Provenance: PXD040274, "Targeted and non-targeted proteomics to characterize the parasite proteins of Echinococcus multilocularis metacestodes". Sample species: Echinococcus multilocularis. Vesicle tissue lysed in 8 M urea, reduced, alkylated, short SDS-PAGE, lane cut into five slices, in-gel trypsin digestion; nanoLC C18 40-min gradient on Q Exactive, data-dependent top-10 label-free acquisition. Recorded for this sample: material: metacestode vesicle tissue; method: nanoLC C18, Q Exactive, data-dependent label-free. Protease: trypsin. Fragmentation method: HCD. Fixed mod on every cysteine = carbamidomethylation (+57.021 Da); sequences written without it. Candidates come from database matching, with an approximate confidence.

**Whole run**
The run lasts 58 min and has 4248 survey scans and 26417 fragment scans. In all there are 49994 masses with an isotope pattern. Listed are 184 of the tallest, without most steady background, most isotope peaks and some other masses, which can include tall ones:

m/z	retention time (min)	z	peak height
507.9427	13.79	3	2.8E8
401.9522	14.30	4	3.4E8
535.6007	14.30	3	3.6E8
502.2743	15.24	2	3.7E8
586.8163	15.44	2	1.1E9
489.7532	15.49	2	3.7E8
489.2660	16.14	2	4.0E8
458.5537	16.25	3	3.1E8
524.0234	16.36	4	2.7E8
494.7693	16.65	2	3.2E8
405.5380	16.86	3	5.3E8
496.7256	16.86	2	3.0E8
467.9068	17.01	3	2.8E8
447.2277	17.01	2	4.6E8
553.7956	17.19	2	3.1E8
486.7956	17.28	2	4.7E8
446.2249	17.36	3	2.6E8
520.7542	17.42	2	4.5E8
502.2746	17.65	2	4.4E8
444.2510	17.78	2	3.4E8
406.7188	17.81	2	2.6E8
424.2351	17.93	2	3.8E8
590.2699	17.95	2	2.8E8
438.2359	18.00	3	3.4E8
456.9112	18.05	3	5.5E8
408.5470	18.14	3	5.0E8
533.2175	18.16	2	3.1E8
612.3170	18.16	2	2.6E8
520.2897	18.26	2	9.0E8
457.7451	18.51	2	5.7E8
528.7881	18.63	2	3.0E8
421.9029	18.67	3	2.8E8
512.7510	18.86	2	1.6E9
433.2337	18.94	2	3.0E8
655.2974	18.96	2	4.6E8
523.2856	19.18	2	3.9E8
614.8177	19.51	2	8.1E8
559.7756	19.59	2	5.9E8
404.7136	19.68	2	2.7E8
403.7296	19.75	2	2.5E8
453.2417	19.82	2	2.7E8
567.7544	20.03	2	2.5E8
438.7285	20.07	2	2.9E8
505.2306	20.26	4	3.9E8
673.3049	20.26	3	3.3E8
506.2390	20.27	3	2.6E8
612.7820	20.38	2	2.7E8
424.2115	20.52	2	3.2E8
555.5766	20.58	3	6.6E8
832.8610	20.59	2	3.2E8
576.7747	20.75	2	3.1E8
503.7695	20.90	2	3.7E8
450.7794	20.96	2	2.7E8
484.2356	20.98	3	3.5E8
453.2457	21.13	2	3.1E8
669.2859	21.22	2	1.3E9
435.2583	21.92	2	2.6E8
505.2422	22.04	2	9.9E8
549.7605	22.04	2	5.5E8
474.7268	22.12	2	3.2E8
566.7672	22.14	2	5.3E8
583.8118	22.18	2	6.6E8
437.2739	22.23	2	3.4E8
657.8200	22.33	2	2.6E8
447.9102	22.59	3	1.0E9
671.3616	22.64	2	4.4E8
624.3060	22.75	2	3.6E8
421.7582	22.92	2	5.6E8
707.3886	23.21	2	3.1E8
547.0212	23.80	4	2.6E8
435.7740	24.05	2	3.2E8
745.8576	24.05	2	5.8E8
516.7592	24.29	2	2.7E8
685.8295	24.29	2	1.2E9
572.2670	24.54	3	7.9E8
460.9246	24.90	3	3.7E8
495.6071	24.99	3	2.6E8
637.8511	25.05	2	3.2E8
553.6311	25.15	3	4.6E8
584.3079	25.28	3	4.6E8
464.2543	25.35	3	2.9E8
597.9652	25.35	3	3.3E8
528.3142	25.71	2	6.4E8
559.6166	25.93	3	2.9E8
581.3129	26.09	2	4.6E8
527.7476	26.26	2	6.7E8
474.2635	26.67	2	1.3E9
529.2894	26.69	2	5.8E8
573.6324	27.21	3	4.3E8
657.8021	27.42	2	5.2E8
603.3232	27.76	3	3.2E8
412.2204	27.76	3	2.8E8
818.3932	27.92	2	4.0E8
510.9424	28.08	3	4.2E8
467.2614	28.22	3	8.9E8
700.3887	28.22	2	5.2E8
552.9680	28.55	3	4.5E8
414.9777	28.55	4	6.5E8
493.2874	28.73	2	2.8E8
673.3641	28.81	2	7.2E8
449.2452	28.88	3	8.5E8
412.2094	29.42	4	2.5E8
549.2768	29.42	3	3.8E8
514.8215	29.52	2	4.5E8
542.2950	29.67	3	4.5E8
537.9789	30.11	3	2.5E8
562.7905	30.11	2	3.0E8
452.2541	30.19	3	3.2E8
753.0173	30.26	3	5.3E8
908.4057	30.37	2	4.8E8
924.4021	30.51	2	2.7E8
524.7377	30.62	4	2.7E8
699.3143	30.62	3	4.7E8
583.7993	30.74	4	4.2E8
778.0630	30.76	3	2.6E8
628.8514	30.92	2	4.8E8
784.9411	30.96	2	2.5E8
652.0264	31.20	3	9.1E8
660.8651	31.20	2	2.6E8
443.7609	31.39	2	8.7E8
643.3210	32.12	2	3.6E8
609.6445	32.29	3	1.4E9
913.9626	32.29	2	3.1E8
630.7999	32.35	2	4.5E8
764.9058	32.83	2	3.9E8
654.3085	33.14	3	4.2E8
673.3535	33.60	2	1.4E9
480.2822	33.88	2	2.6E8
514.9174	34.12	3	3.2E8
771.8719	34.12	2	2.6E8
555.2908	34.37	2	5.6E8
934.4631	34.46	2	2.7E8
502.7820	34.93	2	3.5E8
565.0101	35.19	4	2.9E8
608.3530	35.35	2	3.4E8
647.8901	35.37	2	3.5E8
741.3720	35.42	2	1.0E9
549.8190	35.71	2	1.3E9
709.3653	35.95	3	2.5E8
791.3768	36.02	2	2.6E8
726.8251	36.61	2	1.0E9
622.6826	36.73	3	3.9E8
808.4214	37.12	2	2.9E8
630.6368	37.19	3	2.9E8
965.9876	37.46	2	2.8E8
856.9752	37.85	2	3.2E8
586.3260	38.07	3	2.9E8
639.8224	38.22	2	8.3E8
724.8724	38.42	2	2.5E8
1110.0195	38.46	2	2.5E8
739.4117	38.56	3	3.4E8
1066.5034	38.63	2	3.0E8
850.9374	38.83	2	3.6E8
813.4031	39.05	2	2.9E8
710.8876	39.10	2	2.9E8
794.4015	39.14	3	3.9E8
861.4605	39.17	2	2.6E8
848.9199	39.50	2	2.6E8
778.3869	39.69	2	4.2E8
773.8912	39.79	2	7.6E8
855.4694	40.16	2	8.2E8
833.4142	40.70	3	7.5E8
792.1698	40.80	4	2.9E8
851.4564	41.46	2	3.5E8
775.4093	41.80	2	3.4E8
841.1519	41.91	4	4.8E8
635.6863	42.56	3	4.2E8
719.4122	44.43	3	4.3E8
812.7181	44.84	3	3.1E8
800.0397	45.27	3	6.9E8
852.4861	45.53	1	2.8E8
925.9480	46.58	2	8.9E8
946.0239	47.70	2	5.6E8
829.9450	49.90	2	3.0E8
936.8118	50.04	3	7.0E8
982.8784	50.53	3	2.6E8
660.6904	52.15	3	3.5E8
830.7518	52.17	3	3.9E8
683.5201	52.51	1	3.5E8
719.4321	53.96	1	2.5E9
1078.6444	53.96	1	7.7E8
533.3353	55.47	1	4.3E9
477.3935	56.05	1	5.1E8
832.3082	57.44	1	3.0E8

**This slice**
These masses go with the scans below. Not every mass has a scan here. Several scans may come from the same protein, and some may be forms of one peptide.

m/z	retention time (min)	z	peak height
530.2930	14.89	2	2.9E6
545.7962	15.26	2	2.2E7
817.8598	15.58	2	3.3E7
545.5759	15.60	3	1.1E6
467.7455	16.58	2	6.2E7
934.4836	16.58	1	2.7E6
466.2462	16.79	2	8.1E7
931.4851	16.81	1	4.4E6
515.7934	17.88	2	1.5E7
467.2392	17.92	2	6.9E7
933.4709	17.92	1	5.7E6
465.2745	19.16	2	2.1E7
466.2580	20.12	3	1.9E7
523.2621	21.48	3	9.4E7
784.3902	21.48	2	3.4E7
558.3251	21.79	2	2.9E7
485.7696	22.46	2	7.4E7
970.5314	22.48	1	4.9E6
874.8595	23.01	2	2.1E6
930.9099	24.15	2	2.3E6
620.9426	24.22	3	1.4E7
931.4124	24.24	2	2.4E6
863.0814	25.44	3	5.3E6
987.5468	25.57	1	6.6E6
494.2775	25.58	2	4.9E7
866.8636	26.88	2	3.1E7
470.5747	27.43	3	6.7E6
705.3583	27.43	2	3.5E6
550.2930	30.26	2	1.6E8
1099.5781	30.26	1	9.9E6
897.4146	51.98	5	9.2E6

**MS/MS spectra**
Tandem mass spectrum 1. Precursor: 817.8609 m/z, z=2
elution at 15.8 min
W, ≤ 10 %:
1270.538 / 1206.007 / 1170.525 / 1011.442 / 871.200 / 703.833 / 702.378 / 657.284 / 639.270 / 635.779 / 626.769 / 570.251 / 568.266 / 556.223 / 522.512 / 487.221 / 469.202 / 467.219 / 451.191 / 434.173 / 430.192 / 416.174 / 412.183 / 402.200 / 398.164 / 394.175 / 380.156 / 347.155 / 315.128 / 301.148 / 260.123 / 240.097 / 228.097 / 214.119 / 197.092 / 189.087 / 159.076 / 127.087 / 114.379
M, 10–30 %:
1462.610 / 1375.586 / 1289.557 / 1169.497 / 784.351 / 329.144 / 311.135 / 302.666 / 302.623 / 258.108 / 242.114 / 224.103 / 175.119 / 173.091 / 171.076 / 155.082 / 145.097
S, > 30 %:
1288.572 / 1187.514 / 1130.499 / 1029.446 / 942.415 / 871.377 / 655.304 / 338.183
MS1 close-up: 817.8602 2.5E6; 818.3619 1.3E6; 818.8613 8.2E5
Suggested sequence: ATSSTGTSASESTEYR
Match probability: 99%
Peak assignments: 175.119 y1, 338.183 y2, 467.219 y3, 568.266 y4, 655.304 y5, 784.351 y6, 871.377 y7, 942.415 y8, 1029.446 y9, 1130.499 y10, 1187.514 y11, 1288.572 y12, 1375.586 y13, 173.091 b2, 260.123 b3, 347.155 b4, 1011.442 y9-18, 1169.497 y11-18, 635.779 y12-18^2, 155.082 b2-18, 242.114 b3-18, 329.144 b4-18, 430.192 b5-18, 145.097 a2, 159.076 int. TG, 171.076 int. TS-18, 189.087 int. TS

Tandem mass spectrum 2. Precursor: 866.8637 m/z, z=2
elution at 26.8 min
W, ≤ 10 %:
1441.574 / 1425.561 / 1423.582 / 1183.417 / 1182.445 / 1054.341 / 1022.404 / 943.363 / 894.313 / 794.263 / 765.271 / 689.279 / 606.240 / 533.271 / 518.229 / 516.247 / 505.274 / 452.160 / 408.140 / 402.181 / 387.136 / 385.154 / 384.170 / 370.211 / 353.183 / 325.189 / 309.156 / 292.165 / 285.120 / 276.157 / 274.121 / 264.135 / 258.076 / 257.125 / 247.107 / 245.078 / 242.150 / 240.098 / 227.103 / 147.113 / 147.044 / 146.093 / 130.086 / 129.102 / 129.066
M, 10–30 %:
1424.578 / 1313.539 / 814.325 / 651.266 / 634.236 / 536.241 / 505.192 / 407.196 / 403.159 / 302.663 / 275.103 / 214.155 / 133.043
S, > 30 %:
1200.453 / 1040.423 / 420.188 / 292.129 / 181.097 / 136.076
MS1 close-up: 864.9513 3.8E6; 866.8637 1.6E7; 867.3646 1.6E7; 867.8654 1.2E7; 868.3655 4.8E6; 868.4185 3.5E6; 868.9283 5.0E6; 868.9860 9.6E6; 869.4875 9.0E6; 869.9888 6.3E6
Suggested sequence: YQQLCPEYDEMEK
Match probability: 99%
Peak assignments: 147.113 y1, 276.157 y2, 407.196 y3, 536.241 y4, 651.266 y5, 814.325 y6, 943.363 y7, 1040.423 y8, 1200.453 y9, 1313.539 y10, 292.129 b2, 420.188 b3, 533.271 b4, 129.102 y1-18, 130.086 y1-17, 518.229 y4-18, 634.236 y5-17, 1022.404 y8-18, 1182.445 y9-18, 1423.582 y11-18, 1424.578 y11-17, 274.121 b2-18, 275.103 b2-17, 402.181 b3-18, 403.159 b3-17, 516.247 b4-17, 264.135 a2, 505.274 a4, 214.155 int. QL-28, 227.103 int. PE, 242.150 int. QL, 245.078 int. DE, 257.125 int. QQ, 370.211 int. QQL, 387.136 int. CPE, 408.140 int. EYD, 505.192 int. PEYD, 765.271 int. PEYDEM, 133.043 Imm-C(cam), 136.076 Imm-Y

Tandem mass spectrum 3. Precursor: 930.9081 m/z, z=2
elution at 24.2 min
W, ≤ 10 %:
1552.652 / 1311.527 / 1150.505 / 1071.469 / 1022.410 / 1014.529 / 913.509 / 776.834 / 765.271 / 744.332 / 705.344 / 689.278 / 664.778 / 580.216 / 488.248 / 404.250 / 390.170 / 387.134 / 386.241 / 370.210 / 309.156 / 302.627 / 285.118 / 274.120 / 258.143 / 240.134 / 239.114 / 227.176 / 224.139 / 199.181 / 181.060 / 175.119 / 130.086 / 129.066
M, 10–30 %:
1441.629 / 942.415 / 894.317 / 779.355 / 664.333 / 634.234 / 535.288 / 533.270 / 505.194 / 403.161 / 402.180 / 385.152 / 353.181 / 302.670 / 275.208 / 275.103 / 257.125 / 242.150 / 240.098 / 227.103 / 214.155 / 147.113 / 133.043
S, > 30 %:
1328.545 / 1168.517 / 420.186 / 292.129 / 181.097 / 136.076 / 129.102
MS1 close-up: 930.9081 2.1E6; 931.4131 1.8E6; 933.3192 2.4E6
Relative to scan 2, the neutral mass is about 128.09 Da heavier. The peaks in common include scan 2's b2, b3, b4 and y1. Shifted by that mass: that scan's y2 to 404.250 (y3 here), y3 to 535.288 (y4 here), y4 to 664.333 (y5 here), y5 to 779.355 (y6 here), y6 to 942.415 (y7 here).
Suggested sequence: YQQLCPEYDEMEKK
Match probability: 99%
Peak assignments: 147.113 y1, 275.208 y2, 404.250 y3, 535.288 y4, 664.333 y5, 779.355 y6, 942.415 y7, 1071.469 y8, 1168.517 y9, 1328.545 y10, 664.778 y10^2, 1441.629 y11, 292.129 b2, 420.186 b3, 533.270 b4, 129.102 y1-18, 130.086 y1-17, 386.241 y3-18, 1150.505 y9-18, 1311.527 y10-17, 1552.652 y12-17, 776.834 y12-17^2, 274.120 b2-18, 275.103 b2-17, 402.180 b3-18, 403.161 b3-17, 214.155 int. QL-28, 227.103 int. PE, 240.134 int. EK-18, 242.150 int. QL, 257.125 int. QQ, 258.143 int. EK, 370.210 int. QQL, 387.134 int. CPE, 505.194 int. PEYD, 634.234 int. PEYDE, 765.271 int. PEYDEM, 133.043 Imm-C(cam), 136.076 Imm-Y

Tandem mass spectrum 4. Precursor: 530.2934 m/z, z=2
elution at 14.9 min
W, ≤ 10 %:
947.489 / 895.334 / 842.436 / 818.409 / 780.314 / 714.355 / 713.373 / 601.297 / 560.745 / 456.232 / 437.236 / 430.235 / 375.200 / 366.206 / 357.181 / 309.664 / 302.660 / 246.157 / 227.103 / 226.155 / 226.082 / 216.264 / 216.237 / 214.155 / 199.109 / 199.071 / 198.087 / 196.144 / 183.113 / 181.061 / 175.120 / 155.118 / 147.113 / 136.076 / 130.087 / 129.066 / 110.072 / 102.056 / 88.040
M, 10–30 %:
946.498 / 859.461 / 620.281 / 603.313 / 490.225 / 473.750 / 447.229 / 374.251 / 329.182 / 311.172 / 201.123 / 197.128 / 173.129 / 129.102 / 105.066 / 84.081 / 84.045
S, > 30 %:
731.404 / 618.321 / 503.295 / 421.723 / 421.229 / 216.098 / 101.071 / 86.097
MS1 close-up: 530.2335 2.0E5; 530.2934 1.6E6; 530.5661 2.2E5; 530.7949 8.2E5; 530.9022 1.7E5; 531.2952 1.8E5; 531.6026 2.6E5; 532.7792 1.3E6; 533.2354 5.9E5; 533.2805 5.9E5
Suggested sequence: LSQIDEARK
Match probability: 99%
Peak assignments: 147.113 y1, 374.251 y3, 503.295 y4, 618.321 y5, 309.664 y5^2, 731.404 y6, 366.206 y6^2, 859.461 y7, 430.235 y7^2, 946.498 y8, 473.750 y8^2, 201.123 b2, 329.182 b3, 129.102 y1-18, 130.087 y1-17, 601.297 y5-17, 842.436 y7-17, 421.229 y7-18^2, 421.723 y7-17^2, 183.113 b2-18, 311.172 b3-18, 173.129 a2, 198.087 int. SQ-18, 216.098 int. SQ, 84.045 Imm-E-18, 84.081 Imm-K-17, 86.097 Imm-L/I, 88.040 Imm-D, 101.071 Imm-Q, 102.056 Imm-E

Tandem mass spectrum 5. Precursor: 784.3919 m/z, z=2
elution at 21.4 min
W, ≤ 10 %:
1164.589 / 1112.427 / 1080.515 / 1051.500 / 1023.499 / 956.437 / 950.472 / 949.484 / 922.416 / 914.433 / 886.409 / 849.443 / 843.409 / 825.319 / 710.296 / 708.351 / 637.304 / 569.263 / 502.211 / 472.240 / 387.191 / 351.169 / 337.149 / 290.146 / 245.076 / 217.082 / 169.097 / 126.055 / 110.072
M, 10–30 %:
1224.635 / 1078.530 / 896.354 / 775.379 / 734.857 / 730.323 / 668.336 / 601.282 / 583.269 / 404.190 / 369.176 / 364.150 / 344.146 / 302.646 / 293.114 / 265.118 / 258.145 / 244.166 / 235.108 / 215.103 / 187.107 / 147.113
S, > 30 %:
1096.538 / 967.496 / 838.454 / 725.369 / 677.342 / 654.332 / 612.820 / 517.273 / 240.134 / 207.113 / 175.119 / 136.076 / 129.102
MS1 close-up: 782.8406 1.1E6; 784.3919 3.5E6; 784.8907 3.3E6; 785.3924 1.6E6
Suggested sequence: VDEKEELAHLNDR
Match probability: 99%
Peak assignments: 175.119 y1, 290.146 y2, 404.190 y3, 517.273 y4, 654.332 y5, 725.369 y6, 838.454 y7, 967.496 y8, 1096.538 y9, 1224.635 y10, 612.820 y10^2, 677.342 y11^2, 734.857 y12^2, 215.103 b2, 344.146 b3, 472.240 b4, 601.282 b5, 730.323 b6, 843.409 b7, 1051.500 b9, 1164.589 b10, 637.304 y5-17, 949.484 y8-18, 950.472 y8-17, 1078.530 y9-18, 668.336 y11-18^2, 583.269 b5-18, 187.107 a2, 775.379 precursor-18^2, 217.082 int. DE-28, 240.134 int. EK-18, 245.076 int. DE, 258.145 int. EK, 502.211 int. DEKE, 110.072 Imm-H

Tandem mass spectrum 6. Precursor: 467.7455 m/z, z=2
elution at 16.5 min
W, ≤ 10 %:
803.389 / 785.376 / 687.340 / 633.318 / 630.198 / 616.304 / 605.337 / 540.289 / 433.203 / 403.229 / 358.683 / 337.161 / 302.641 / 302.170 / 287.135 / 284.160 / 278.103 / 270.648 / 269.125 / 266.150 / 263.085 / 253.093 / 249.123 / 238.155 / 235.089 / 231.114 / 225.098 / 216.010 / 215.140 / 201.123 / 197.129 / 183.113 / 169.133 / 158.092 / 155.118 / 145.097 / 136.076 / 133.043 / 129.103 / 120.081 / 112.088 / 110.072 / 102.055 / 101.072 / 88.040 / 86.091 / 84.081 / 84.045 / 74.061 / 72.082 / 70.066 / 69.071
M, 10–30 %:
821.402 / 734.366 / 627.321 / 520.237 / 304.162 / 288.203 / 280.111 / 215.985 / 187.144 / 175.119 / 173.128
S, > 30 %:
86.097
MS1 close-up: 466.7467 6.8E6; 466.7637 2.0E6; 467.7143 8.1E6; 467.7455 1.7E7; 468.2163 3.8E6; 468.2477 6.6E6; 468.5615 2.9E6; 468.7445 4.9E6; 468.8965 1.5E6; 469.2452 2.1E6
Suggested sequence: ISTISEER
Match probability: 99%
Peak assignments: 175.119 y1, 304.162 y2, 433.203 y3, 520.237 y4, 633.318 y5, 734.366 y6, 821.402 y7, 201.123 b2, 302.170 b3, 158.092 y1-17, 287.135 y2-17, 358.683 y6-18^2, 803.389 y7-18, 183.113 b2-18, 284.160 b3-18, 173.128 a2, 187.144 int. TI-28, 197.129 int. TI-18, 215.140 int. TI, 74.061 Imm-T, 84.045 Imm-E-18, 86.097 Imm-L/I, 102.055 Imm-E, 112.088 Imm-R-17

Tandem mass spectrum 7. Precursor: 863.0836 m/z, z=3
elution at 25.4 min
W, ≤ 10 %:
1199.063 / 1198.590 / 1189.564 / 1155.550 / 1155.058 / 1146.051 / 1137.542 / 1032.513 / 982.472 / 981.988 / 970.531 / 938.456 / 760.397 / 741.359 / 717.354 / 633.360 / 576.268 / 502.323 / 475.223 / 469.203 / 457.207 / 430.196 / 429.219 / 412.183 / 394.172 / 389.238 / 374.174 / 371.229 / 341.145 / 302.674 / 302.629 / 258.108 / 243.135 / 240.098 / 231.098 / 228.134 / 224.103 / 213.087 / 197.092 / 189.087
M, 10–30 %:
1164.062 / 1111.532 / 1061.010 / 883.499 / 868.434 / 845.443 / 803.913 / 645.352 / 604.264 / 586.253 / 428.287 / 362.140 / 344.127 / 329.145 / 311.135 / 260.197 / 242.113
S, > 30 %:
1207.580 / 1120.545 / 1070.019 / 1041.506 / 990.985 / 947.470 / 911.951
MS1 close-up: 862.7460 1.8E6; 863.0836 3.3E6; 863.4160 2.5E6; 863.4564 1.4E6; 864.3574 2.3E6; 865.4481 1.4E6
Suggested sequence: ATSSTGTSASESTEYRSPSPLNISR selected as M+1
Match probability: 99%
Peak assignments: 883.499 y8, 970.531 y9, 645.352 y11^2, 760.397 y13^2, 803.913 y14^2, 868.434 y15^2, 911.951 y16^2, 947.470 y17^2, 990.985 y18^2, 1041.506 y19^2, 1070.019 y20^2, 1120.545 y21^2, 1164.062 y22^2, 1207.580 y23^2, 938.456 y17-18^2, 981.988 y18-18^2, 982.472 y18-17^2, 1032.513 y19-18^2, 1061.010 y20-18^2, 1111.532 y21-18^2, 1155.058 y22-18^2, 1155.550 y22-17^2, 1199.063 y23-17^2, 242.113 b3-18, 329.145 b4-18, 430.196 b5-18, 189.087 int. TS, 213.087 int. TE-18, 228.134 int. LN, 231.098 int. TE

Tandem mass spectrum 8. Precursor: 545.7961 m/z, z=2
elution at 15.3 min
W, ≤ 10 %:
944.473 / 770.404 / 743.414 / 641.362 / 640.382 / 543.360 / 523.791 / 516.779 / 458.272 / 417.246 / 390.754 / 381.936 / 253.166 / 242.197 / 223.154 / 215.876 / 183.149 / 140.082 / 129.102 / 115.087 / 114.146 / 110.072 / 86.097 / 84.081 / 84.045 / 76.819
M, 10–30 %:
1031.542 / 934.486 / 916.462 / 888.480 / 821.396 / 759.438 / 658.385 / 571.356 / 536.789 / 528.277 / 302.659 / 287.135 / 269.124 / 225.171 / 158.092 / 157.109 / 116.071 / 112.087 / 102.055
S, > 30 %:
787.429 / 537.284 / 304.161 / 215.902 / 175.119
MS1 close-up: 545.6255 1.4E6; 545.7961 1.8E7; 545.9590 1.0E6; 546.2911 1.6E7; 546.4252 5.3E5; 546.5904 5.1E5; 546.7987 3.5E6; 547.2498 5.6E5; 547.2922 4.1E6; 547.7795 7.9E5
Against scan 6, this peptide measures about 156.10 Da heavier. Recurring here: that scan's y1, y2 and y7. Moved by the same mass: scan 6's b3 to 458.272 (b4 here).
Suggested sequence: RISTISEER
Match probability: 99%
Peak assignments: 175.119 y1, 304.161 y2, 821.396 y7, 934.486 y8, 458.272 b4, 571.356 b5, 658.385 b6, 787.429 b7, 916.462 b8, 157.109 y1-18, 158.092 y1-17, 287.135 y2-17, 253.166 b2-17, 640.382 b6-18, 641.362 b6-17, 770.404 b7-17, 242.197 a2, 543.360 a5, 759.438 a7, 888.480 a8, 536.789 precursor-18^2, 537.284 precursor-17^2, 84.045 Imm-E-18, 86.097 Imm-L/I, 102.055 Imm-E, 112.087 Imm-R-17

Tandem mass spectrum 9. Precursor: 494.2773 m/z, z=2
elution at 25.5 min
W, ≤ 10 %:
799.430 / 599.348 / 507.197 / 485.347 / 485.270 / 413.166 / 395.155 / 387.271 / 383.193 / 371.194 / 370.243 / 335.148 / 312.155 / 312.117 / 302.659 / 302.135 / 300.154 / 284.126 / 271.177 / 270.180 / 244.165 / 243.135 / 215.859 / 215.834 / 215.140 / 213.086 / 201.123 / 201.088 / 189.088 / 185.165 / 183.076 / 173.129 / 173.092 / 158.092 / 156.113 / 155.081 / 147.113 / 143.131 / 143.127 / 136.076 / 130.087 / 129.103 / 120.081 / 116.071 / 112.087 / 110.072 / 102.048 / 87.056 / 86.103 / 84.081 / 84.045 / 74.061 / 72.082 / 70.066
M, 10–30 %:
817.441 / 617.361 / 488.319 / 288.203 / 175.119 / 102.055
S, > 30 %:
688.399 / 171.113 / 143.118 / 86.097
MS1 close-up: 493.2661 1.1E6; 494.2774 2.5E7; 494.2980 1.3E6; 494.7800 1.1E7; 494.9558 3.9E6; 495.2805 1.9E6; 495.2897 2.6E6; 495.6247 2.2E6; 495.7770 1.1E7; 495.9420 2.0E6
Suggested sequence: GLEAETVLR
Match probability: 99%
Peak assignments: 175.119 y1, 288.203 y2, 387.271 y3, 488.319 y4, 617.361 y5, 688.399 y6, 817.441 y7, 171.113 b2, 300.154 b3, 371.194 b4, 158.092 y1-17, 271.177 y2-17, 370.243 y3-17, 599.348 y5-18, 799.430 y7-18, 143.118 a2, 485.270 precursor-18^2, 173.092 int. EA-28, 173.129 int. TV-28, 183.076 int. EA-18, 201.088 int. EA, 201.123 int. TV, 215.140 int. LE-28, 243.135 int. LE, 284.126 int. AET-18, 302.135 int. AET, 72.082 Imm-V, 74.061 Imm-T, 84.045 Imm-E-18, 86.097 Imm-L/I, 102.055 Imm-E, 112.087 Imm-R-17

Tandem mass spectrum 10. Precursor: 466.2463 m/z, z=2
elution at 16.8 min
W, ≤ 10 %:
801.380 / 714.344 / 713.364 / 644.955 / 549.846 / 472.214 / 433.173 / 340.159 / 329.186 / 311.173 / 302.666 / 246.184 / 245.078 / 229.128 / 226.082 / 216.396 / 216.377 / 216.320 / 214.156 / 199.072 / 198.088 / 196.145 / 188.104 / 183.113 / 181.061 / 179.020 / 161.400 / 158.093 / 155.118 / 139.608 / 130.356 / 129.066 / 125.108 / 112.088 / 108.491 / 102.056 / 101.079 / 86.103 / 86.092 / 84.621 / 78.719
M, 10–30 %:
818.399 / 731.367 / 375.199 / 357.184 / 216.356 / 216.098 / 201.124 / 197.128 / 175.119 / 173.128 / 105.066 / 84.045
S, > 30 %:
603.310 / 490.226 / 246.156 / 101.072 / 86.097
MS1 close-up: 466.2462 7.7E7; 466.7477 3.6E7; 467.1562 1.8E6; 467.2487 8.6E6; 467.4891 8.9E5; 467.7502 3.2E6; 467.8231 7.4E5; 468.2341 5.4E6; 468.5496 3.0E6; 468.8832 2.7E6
Compared with scan 4, the neutral mass is about 128.09 Da lighter. Shared peaks include scan 4's b2 and b3. Shifted by that mass: scan 4's y3 to 246.156 (y2 here), y4 to 375.199 (y3 here), y5 to 490.226 (y4 here), y6 to 603.310 (y5 here), y7 to 731.367 (y6 here).
Suggested sequence: LSQIDEAR
Match probability: 99%
Peak assignments: 175.119 y1, 246.156 y2, 375.199 y3, 490.226 y4, 603.310 y5, 731.367 y6, 818.399 y7, 201.124 b2, 329.186 b3, 158.093 y1-17, 229.128 y2-17, 472.214 y4-18, 713.364 y6-18, 714.344 y6-17, 801.380 y7-17, 183.113 b2-18, 311.173 b3-18, 173.128 a2, 188.104 int. SQ-28, 198.088 int. SQ-18, 216.098 int. SQ, 245.078 int. DE, 84.045 Imm-E-18, 86.097 Imm-L/I, 101.072 Imm-Q, 102.056 Imm-E, 112.088 Imm-R-17

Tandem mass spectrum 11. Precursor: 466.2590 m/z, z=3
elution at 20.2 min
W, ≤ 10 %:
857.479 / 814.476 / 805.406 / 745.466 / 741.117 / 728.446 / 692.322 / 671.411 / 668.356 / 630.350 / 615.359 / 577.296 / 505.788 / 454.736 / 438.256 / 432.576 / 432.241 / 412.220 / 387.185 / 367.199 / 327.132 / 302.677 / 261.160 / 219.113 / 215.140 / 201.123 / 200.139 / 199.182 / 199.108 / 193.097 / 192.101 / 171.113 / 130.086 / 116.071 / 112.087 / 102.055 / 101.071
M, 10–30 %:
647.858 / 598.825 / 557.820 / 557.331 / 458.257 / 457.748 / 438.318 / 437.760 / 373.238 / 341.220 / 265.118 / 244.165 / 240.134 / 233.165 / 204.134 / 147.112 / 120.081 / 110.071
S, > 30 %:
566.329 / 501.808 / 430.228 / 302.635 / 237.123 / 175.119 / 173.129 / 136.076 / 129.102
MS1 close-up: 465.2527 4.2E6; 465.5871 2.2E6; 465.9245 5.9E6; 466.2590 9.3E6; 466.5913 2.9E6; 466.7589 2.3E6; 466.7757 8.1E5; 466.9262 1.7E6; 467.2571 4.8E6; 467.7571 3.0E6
Suggested sequence: TYEKEITSLRR selected as M+1
Match probability: 99%
Peak assignments: 175.119 y1, 745.466 y6, 373.238 y6^2, 437.760 y7^2, 501.808 y8^2, 566.329 y9^2, 647.858 y10^2, 432.241 y10^3, 265.118 b2, 615.359 y5-17, 728.446 y6-17, 857.479 y7-17, 557.820 y9-17^2, 237.123 a2, 173.129 int. SL-28, 201.123 int. SL, 215.140 int. IT, 387.185 int. EKE, 102.055 Imm-E, 112.087 Imm-R-17, 136.076 Imm-Y, 432.576 y10^3 iso1

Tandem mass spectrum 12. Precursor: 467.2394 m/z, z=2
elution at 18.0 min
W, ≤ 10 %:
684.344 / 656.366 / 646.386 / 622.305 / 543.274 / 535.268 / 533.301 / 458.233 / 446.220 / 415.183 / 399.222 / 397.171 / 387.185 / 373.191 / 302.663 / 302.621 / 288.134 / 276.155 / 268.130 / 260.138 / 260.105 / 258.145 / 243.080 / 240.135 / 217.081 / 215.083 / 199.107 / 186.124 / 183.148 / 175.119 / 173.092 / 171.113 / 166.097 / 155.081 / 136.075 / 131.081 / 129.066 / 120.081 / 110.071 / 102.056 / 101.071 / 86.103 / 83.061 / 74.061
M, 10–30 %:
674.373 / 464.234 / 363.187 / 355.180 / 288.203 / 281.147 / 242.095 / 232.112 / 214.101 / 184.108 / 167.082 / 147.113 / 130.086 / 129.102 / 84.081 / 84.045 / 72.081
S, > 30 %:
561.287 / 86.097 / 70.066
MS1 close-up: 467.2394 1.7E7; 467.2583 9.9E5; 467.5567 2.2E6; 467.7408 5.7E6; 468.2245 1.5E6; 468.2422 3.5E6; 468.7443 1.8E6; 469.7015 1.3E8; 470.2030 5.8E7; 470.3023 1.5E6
Suggested sequence: QMLPTSEK
Match probability: 99%
Peak assignments: 147.113 y1, 276.155 y2, 363.187 y3, 464.234 y4, 561.287 y5, 281.147 y5^2, 674.373 y6, 260.105 b2, 373.191 b3, 129.102 y1-18, 130.086 y1-17, 258.145 y2-18, 446.220 y4-18, 543.274 y5-18, 656.366 y6-18, 242.095 b2-18, 243.080 b2-17, 355.180 b3-18, 101.071 a1, 232.112 a2, 458.233 precursor-18^2, 171.113 int. PT-28, 199.107 int. PT, 217.081 int. SE, 399.222 int. LPTS, 415.183 int. PTSE, 70.066 Imm-P, 74.061 Imm-T, 84.045 Imm-E-18, 84.081 Imm-K-17, 86.097 Imm-L/I, 102.056 Imm-E

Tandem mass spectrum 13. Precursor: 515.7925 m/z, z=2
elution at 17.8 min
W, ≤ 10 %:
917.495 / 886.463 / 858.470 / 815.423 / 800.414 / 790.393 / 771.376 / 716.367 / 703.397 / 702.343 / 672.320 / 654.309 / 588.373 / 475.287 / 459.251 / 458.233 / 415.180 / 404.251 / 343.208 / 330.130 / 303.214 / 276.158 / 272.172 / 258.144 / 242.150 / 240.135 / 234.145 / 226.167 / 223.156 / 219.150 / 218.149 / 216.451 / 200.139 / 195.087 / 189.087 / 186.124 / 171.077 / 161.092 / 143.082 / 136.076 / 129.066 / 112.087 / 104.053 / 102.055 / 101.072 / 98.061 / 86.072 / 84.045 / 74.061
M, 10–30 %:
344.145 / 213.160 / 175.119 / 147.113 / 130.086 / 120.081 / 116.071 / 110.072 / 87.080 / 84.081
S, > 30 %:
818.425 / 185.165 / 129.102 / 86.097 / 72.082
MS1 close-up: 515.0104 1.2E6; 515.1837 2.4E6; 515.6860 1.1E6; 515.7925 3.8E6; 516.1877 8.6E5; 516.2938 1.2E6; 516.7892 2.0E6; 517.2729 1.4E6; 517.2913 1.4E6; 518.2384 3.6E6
Suggested sequence: LVDDLAKEK
Match probability: 99%
Peak assignments: 147.113 y1, 276.158 y2, 404.251 y3, 475.287 y4, 588.373 y5, 703.397 y6, 818.425 y7, 917.495 y8, 459.251 y8^2, 213.160 b2, 129.102 y1-18, 130.086 y1-17, 258.144 y2-18, 800.414 y7-18, 185.165 a2, 200.139 int. AK, 330.130 int. VDD, 344.145 int. DDL, 415.180 int. DDLA, 72.082 Imm-V, 84.045 Imm-E-18, 84.081 Imm-K-17, 86.097 Imm-L/I, 102.055 Imm-E

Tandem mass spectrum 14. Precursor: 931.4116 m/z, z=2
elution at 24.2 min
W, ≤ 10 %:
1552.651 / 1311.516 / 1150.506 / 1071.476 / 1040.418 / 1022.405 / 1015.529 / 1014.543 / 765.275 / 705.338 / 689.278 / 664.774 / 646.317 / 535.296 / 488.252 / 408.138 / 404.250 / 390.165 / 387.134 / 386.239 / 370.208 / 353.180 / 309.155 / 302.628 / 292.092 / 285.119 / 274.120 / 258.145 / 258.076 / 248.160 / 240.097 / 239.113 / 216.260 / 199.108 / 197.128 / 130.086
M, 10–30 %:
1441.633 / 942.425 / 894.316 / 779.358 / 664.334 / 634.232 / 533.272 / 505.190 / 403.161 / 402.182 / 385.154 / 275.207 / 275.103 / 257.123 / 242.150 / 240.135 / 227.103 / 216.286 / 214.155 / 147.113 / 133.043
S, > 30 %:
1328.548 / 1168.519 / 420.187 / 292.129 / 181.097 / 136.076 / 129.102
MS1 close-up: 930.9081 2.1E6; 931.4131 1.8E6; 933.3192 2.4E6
Suggested sequence: YQQLCPEYDEMEKK selected as M+1
Match probability: 99%
Peak assignments: 147.113 y1, 275.207 y2, 404.250 y3, 535.296 y4, 664.334 y5, 779.358 y6, 942.425 y7, 1168.519 y9, 1328.548 y10, 664.774 y10^2, 1441.633 y11, 292.129 b2, 420.187 b3, 533.272 b4, 129.102 y1-18, 130.086 y1-17, 386.239 y3-18, 646.317 y5-18, 1150.506 y9-18, 1311.516 y10-17, 1552.651 y12-17, 274.120 b2-18, 275.103 b2-17, 403.161 b3-17, 199.108 int. PE-28, 214.155 int. QL-28, 227.103 int. PE, 240.135 int. EK-18, 242.150 int. QL, 257.123 int. QQ, 258.145 int. EK, 370.208 int. QQL, 387.134 int. CPE, 390.165 int. PEY, 402.182 int. QLC, 408.138 int. EYD, 505.190 int. PEYD, 634.232 int. PEYDE, 765.275 int. PEYDEM, 133.043 Imm-C(cam), 136.076 Imm-Y

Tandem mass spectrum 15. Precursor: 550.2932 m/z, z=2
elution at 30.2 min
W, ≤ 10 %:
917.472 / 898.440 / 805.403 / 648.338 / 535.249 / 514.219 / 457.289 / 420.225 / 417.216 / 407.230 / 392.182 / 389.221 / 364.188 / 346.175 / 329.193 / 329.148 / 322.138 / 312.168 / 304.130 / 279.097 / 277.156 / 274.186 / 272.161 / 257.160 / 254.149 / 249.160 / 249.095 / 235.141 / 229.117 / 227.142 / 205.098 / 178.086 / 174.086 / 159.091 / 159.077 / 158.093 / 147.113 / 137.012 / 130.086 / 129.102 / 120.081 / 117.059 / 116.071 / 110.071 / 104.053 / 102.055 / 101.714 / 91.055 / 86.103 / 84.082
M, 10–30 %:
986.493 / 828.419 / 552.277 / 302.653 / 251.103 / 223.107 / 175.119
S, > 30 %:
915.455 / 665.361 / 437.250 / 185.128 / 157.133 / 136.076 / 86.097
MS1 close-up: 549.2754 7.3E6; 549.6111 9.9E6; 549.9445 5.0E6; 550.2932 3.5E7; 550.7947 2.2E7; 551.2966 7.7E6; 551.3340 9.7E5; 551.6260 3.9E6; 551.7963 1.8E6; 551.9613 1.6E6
Suggested sequence: LASYIDYVR
Match probability: 99%
Peak assignments: 175.119 y1, 274.186 y2, 437.250 y3, 552.277 y4, 665.361 y5, 828.419 y6, 915.455 y7, 986.493 y8, 185.128 b2, 272.161 b3, 158.093 y1-17, 257.160 y2-17, 420.225 y3-17, 535.249 y4-17, 648.338 y5-17, 254.149 b3-18, 417.216 b4-18, 157.133 a2, 159.077 int. AS, 223.107 int. SY-28, 229.117 int. ID, 249.160 int. YI-28, 251.103 int. SY, 277.156 int. YI, 279.097 int. DY, 304.130 int. ASY-18, 322.138 int. ASY, 346.175 int. SYI-18, 364.188 int. SYI, 392.182 int. YID, 86.097 Imm-L/I, 136.076 Imm-Y

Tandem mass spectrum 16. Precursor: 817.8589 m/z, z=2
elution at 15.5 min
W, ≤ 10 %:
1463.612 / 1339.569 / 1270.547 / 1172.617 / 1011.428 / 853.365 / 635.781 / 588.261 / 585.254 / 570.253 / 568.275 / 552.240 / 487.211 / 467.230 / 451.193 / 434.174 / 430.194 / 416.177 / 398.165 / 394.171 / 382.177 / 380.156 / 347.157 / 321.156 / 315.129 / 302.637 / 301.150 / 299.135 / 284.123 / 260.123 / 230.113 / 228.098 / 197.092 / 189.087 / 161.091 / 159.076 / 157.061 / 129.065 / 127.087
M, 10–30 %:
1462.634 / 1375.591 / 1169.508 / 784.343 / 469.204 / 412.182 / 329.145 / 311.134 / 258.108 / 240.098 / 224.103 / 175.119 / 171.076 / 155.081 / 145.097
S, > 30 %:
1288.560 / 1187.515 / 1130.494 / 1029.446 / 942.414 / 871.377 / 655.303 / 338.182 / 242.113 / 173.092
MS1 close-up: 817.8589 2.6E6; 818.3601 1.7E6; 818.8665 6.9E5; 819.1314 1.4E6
Same precursor as scan 1 and at about the same time. Shared peaks include that scan's y6, y7, y8, y9, y10, y11, y12 and y13.
Suggested sequence: ATSSTGTSASESTEYR
Match probability: 99%
Peak assignments: 175.119 y1, 338.182 y2, 568.275 y4, 655.303 y5, 784.343 y6, 871.377 y7, 942.414 y8, 1029.446 y9, 1130.494 y10, 1187.515 y11, 1288.560 y12, 1375.591 y13, 1462.634 y14, 173.092 b2, 260.123 b3, 347.157 b4, 321.156 y2-17, 853.365 y7-18, 1011.428 y9-18, 1169.508 y11-18, 585.254 y11-18^2, 1270.547 y12-18, 635.781 y12-18^2, 155.081 b2-18, 242.113 b3-18, 329.145 b4-18, 430.194 b5-18, 487.211 b6-18, 588.261 b7-18, 145.097 a2, 159.076 int. TG, 161.091 int. TS-28, 171.076 int. TS-18, 189.087 int. TS

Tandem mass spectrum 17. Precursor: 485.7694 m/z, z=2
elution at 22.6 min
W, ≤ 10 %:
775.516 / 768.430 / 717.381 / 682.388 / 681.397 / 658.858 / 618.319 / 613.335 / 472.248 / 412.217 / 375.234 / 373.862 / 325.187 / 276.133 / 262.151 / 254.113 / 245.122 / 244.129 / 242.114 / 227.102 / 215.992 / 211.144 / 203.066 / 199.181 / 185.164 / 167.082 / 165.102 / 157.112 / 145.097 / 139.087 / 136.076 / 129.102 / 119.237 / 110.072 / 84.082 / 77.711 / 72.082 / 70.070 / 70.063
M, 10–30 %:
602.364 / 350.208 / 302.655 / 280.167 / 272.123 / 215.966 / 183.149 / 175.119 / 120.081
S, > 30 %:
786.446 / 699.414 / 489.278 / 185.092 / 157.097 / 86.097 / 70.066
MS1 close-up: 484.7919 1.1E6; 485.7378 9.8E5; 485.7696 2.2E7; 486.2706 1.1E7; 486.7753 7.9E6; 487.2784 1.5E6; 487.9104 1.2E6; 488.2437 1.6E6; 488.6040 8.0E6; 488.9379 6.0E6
Suggested sequence: SPSPLNISR
Match probability: 99%
Peak assignments: 175.119 y1, 262.151 y2, 375.234 y3, 489.278 y4, 602.364 y5, 699.414 y6, 350.208 y6^2, 786.446 y7, 185.092 b2, 272.123 b3, 245.122 y2-17, 472.248 y4-17, 681.397 y6-18, 682.388 y6-17, 768.430 y7-18, 167.082 b2-18, 254.113 b3-18, 157.097 a2, 244.129 a3, 183.149 int. PL-28, 211.144 int. PL, 325.187 int. PLN, 412.217 int. SPLN, 70.066 Imm-P, 86.097 Imm-L/I

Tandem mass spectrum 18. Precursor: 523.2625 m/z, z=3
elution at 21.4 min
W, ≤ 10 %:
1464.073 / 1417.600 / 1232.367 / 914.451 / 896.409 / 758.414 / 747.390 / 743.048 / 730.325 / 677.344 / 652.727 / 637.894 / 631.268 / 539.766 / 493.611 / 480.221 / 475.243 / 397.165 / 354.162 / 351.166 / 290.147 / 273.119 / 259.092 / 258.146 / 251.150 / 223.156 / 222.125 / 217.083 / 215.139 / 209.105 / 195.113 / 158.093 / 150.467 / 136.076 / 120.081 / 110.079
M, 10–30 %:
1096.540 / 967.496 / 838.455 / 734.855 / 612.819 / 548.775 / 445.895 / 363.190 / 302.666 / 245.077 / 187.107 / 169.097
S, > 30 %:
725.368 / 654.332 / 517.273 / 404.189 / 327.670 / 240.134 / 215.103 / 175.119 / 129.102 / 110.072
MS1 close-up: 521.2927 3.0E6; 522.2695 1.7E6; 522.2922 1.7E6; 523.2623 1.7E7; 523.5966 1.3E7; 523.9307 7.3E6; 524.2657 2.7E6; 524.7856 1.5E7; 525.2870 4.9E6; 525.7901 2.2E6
The same neutral mass as scan 5, in a different charge state and at about the same time. The peaks in common include scan 5's y5, y6, y7, y8, y9, y10^2, y11^2 and y12^2.
Suggested sequence: VDEKEELAHLNDR
Match probability: 99%
Peak assignments: 175.119 y1, 290.147 y2, 404.189 y3, 517.273 y4, 654.332 y5, 327.670 y5^2, 725.368 y6, 363.190 y6^2, 838.455 y7, 967.496 y8, 1096.540 y9, 548.775 y9^2, 612.819 y10^2, 677.344 y11^2, 734.855 y12^2, 215.103 b2, 730.325 b6, 914.451 b8, 158.093 y1-17, 273.119 y2-17, 475.243 y8-18^2, 539.766 y9-18^2, 187.107 a2, 209.105 int. AH, 217.083 int. DE-28, 223.156 int. HL-28, 240.134 int. EK-18, 245.077 int. DE, 251.150 int. HL, 258.146 int. EK, 259.092 int. EE, 480.221 int. HLND, 110.072 Imm-H

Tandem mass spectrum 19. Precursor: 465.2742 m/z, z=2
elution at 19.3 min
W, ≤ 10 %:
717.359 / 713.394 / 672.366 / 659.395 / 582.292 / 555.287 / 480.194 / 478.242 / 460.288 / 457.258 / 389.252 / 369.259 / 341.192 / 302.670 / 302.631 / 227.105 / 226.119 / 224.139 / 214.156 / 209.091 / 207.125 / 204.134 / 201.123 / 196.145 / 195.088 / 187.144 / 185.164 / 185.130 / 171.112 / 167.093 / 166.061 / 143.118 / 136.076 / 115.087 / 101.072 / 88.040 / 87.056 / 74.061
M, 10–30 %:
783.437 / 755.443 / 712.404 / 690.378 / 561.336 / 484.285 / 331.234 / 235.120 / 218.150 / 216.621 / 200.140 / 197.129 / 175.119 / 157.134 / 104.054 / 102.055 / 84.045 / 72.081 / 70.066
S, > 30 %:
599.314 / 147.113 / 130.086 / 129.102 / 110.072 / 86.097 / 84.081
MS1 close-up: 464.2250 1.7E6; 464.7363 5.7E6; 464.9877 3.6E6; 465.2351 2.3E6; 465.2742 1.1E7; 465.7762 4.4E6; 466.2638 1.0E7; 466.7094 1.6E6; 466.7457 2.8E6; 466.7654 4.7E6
Suggested sequence: RLVDDLAK
Match probability: 99%
Peak assignments: 147.113 y1, 218.150 y2, 331.234 y3, 369.259 b3, 484.285 b4, 599.314 b5, 712.404 b6, 783.437 b7, 129.102 y1-18, 130.086 y1-17, 200.140 y2-18, 201.123 y2-17, 582.292 b5-17, 755.443 a7, 157.134 int. LA-28, 185.130 int. LA, 72.081 Imm-V, 84.081 Imm-K-17, 86.097 Imm-L/I, 88.040 Imm-D

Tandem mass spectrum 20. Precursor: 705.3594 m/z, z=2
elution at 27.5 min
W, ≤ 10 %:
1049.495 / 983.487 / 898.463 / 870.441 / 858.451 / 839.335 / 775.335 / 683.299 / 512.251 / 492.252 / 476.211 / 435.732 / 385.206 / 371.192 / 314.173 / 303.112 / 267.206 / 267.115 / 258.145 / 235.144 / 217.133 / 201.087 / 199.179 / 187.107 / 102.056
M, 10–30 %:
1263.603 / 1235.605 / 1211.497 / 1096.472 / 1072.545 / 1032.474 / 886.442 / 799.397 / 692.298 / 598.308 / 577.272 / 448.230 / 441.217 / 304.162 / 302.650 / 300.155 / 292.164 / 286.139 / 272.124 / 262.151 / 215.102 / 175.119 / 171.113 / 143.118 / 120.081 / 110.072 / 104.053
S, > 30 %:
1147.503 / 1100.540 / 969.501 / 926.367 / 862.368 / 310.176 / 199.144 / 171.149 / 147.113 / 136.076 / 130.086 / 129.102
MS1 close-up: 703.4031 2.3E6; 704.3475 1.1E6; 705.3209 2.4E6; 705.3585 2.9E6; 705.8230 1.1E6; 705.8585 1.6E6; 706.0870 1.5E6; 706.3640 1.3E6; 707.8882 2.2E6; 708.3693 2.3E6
Suggested sequence: VDALERDVAMYK
Match probability: 99%
Peak assignments: 147.113 y1, 310.176 y2, 441.217 y3, 512.251 y4, 598.308 y10^2, 215.102 b2, 286.139 b3, 799.397 b7, 898.463 b8, 969.501 b9, 1100.540 b10, 1263.603 b11, 129.102 y1-18, 130.086 y1-17, 292.164 y2-18, 187.107 a2, 258.145 a3, 1072.545 a10, 1235.605 a11, 300.155 int. DAL, 102.056 Imm-E, 104.053 Imm-M, 136.076 Imm-Y
Further peaks fit a co-eluting peptide: VVDGLSM[Oxidation]DEWSR (2+), giving 175.119 y1, 199.144 b2, 262.151 y2, 314.173 b3, 371.192 b4, 448.230 y3, 577.272 y4, 692.298 y5, 839.335 y6, 926.367 y7, 1096.472 y9, 1211.497 y10

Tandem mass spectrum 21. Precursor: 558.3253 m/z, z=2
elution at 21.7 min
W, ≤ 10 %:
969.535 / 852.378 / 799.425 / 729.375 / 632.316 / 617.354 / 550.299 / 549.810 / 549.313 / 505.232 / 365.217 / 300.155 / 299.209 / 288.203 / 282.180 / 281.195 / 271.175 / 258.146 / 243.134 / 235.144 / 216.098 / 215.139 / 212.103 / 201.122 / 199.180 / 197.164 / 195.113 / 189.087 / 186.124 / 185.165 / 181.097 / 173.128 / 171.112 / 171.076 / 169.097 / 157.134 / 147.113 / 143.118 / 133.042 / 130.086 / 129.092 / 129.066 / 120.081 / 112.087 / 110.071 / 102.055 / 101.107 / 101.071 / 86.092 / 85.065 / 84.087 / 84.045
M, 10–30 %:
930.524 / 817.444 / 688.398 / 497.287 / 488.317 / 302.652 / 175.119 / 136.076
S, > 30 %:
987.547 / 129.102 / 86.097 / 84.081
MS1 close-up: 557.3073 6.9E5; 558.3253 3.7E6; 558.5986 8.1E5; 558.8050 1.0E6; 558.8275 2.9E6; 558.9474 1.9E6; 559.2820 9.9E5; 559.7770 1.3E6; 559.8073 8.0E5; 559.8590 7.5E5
Against scan 9, the neutral mass is about 128.10 Da heavier. The peaks in common include that scan's y1, y2, y4, y6 and y7. Shifted by that mass: that scan's b2 to 299.209 (b3 here).
Suggested sequence: KGLEAETVLR
Match probability: 99%
Peak assignments: 175.119 y1, 288.203 y2, 488.317 y4, 688.398 y6, 817.444 y7, 930.524 y8, 987.547 y9, 186.124 b2, 299.209 b3, 729.375 b7, 271.175 y2-17, 799.425 y7-18, 969.535 y9-18, 169.097 b2-17, 281.195 b3-18, 282.180 b3-17, 101.107 a1, 549.810 precursor-17^2, 143.118 int. GL-28, 171.112 int. GL, 173.128 int. TV-28, 201.122 int. TV, 215.139 int. LE-28, 243.134 int. LE, 300.155 int. GLE, 84.045 Imm-E-18, 84.081 Imm-K-17, 86.097 Imm-L/I, 102.055 Imm-E, 112.087 Imm-R-17

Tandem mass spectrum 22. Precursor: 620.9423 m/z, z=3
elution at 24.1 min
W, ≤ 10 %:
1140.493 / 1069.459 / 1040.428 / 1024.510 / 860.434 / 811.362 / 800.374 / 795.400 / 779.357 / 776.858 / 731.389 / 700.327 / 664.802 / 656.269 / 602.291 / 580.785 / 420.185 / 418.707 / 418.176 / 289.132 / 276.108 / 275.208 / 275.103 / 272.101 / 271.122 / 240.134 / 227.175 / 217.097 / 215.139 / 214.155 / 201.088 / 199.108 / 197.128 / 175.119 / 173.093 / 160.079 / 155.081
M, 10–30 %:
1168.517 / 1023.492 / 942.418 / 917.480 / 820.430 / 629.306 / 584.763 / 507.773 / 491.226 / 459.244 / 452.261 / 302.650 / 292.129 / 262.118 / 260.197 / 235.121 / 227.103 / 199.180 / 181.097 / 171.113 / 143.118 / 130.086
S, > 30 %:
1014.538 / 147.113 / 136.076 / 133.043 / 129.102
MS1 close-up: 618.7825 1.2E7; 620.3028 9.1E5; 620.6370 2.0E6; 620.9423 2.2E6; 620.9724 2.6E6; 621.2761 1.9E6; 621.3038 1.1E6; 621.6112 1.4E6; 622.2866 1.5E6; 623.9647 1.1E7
The same neutral mass as scan 3, at another charge and at about the same time. The peaks in common include scan 3's b2, b3, y1, y2, y6, y7 and y9.
Suggested sequence: YQQLCPEYDEMEKK
Match probability: 99%
Peak assignments: 147.113 y1, 275.208 y2, 779.357 y6, 942.418 y7, 1168.517 y9, 584.763 y9^2, 292.129 b2, 420.185 b3, 129.102 y1-18, 130.086 y1-17, 656.269 y10-17^2, 275.103 b2-17, 133.043 Imm-C(cam), 136.076 Imm-Y

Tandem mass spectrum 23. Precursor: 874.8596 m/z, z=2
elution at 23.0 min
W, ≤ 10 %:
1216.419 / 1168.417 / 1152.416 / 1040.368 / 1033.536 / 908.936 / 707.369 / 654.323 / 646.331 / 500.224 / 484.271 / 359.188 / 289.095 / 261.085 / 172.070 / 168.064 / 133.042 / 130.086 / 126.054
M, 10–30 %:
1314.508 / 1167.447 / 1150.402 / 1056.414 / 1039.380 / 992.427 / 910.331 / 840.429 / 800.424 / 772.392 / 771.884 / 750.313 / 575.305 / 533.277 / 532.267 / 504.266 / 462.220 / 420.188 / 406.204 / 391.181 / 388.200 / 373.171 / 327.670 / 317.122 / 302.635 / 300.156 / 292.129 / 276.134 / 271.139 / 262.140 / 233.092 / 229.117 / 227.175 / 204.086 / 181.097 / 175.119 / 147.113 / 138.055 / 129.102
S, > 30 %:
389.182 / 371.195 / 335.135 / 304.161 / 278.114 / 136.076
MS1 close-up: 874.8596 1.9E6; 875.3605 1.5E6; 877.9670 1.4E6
Suggested sequence: YNGVFQECCQAEDK selected as M+1
Match probability: 90%
Peak assignments: 147.113 y1, 262.140 y2, 391.181 y3, 462.220 y4, 750.313 y6, 910.331 y7, 1039.380 y8, 1167.447 y9, 1314.508 y10, 278.114 b2, 335.135 b3, 129.102 y1-18, 130.086 y1-17, 373.171 y3-18, 1150.402 y9-17, 261.085 b2-17, 317.122 b3-18, 172.070 int. NG, 271.139 int. NGV, 276.134 int. FQ, 289.095 int. CQ, 133.042 Imm-C(cam), 136.076 Imm-Y

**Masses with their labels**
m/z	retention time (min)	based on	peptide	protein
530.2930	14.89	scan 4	LSQIDEARK	Lamin (A0A068YFE8)
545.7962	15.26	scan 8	RISTISEER	Lamin (A0A068YFE8)
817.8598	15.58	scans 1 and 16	ATSSTGTSASESTEYR	Lamin (A0A068YFE8)
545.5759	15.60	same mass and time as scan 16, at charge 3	ATSSTGTSASESTEYR	Lamin (A0A068YFE8)
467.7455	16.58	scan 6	ISTISEER	Lamin (A0A068YFE8)
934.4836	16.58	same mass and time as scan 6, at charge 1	ISTISEER	Lamin (A0A068YFE8)
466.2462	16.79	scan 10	LSQIDEAR	Lamin (A0A068YFE8)
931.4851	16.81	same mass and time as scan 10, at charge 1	LSQIDEAR	Lamin (A0A068YFE8)
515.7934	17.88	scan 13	LVDDLAKEK	Lamin (A0A068YFE8)
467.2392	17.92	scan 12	QMLPTSEK	Lamin (A0A068YFE8)
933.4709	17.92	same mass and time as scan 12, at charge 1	QMLPTSEK	Lamin (A0A068YFE8)
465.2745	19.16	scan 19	RLVDDLAK	Lamin (A0A068YFE8)
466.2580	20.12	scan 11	TYEKEITSLRR selected as M+1	Lamin (A0A068YFE8)
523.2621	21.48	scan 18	VDEKEELAHLNDR	Lamin (A0A068YFE8)
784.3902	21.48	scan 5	VDEKEELAHLNDR	Lamin (A0A068YFE8)
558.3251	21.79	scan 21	KGLEAETVLR	Lamin (A0A068YFE8)
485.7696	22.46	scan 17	SPSPLNISR	Lamin (A0A068YFE8)
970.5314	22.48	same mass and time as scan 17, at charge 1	SPSPLNISR	Lamin (A0A068YFE8)
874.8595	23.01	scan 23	YNGVFQECCQAEDK selected as M+1	-
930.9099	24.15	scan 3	YQQLCPEYDEMEKK	Lamin (A0A068YFE8)
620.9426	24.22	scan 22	YQQLCPEYDEMEKK	Lamin (A0A068YFE8)
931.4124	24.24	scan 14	YQQLCPEYDEMEKK selected as M+1	Lamin (A0A068YFE8)
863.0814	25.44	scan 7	ATSSTGTSASESTEYRSPSPLNISR selected as M+1	Lamin (A0A068YFE8)
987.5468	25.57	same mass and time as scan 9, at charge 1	GLEAETVLR	Lamin (A0A068YFE8)
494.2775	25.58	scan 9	GLEAETVLR	Lamin (A0A068YFE8)
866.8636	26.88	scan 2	YQQLCPEYDEMEK	Lamin (A0A068YFE8)
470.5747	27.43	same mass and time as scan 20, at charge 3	VDALERDVAMYK	Lamin (A0A068YFE8)
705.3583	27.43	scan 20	VDALERDVAMYK	Lamin (A0A068YFE8)
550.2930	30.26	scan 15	LASYIDYVR	Lamin (A0A068YFE8)
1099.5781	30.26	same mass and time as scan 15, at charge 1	LASYIDYVR	Lamin (A0A068YFE8)
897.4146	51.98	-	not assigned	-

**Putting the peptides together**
- Scans 1, 2, 3, 4, 5, 6, 7, 8, 9, 10, 11, 12, 13, 14, 15, 16, 17, 18, 19, 20, 21 and 22: 18 peptides of Lamin (EmuJ_000973400, A0A068YFE8). These scans cover residues 46-53, 65-111, 123-160, 195-206, 212-225 and 231-240 of its 659 residues.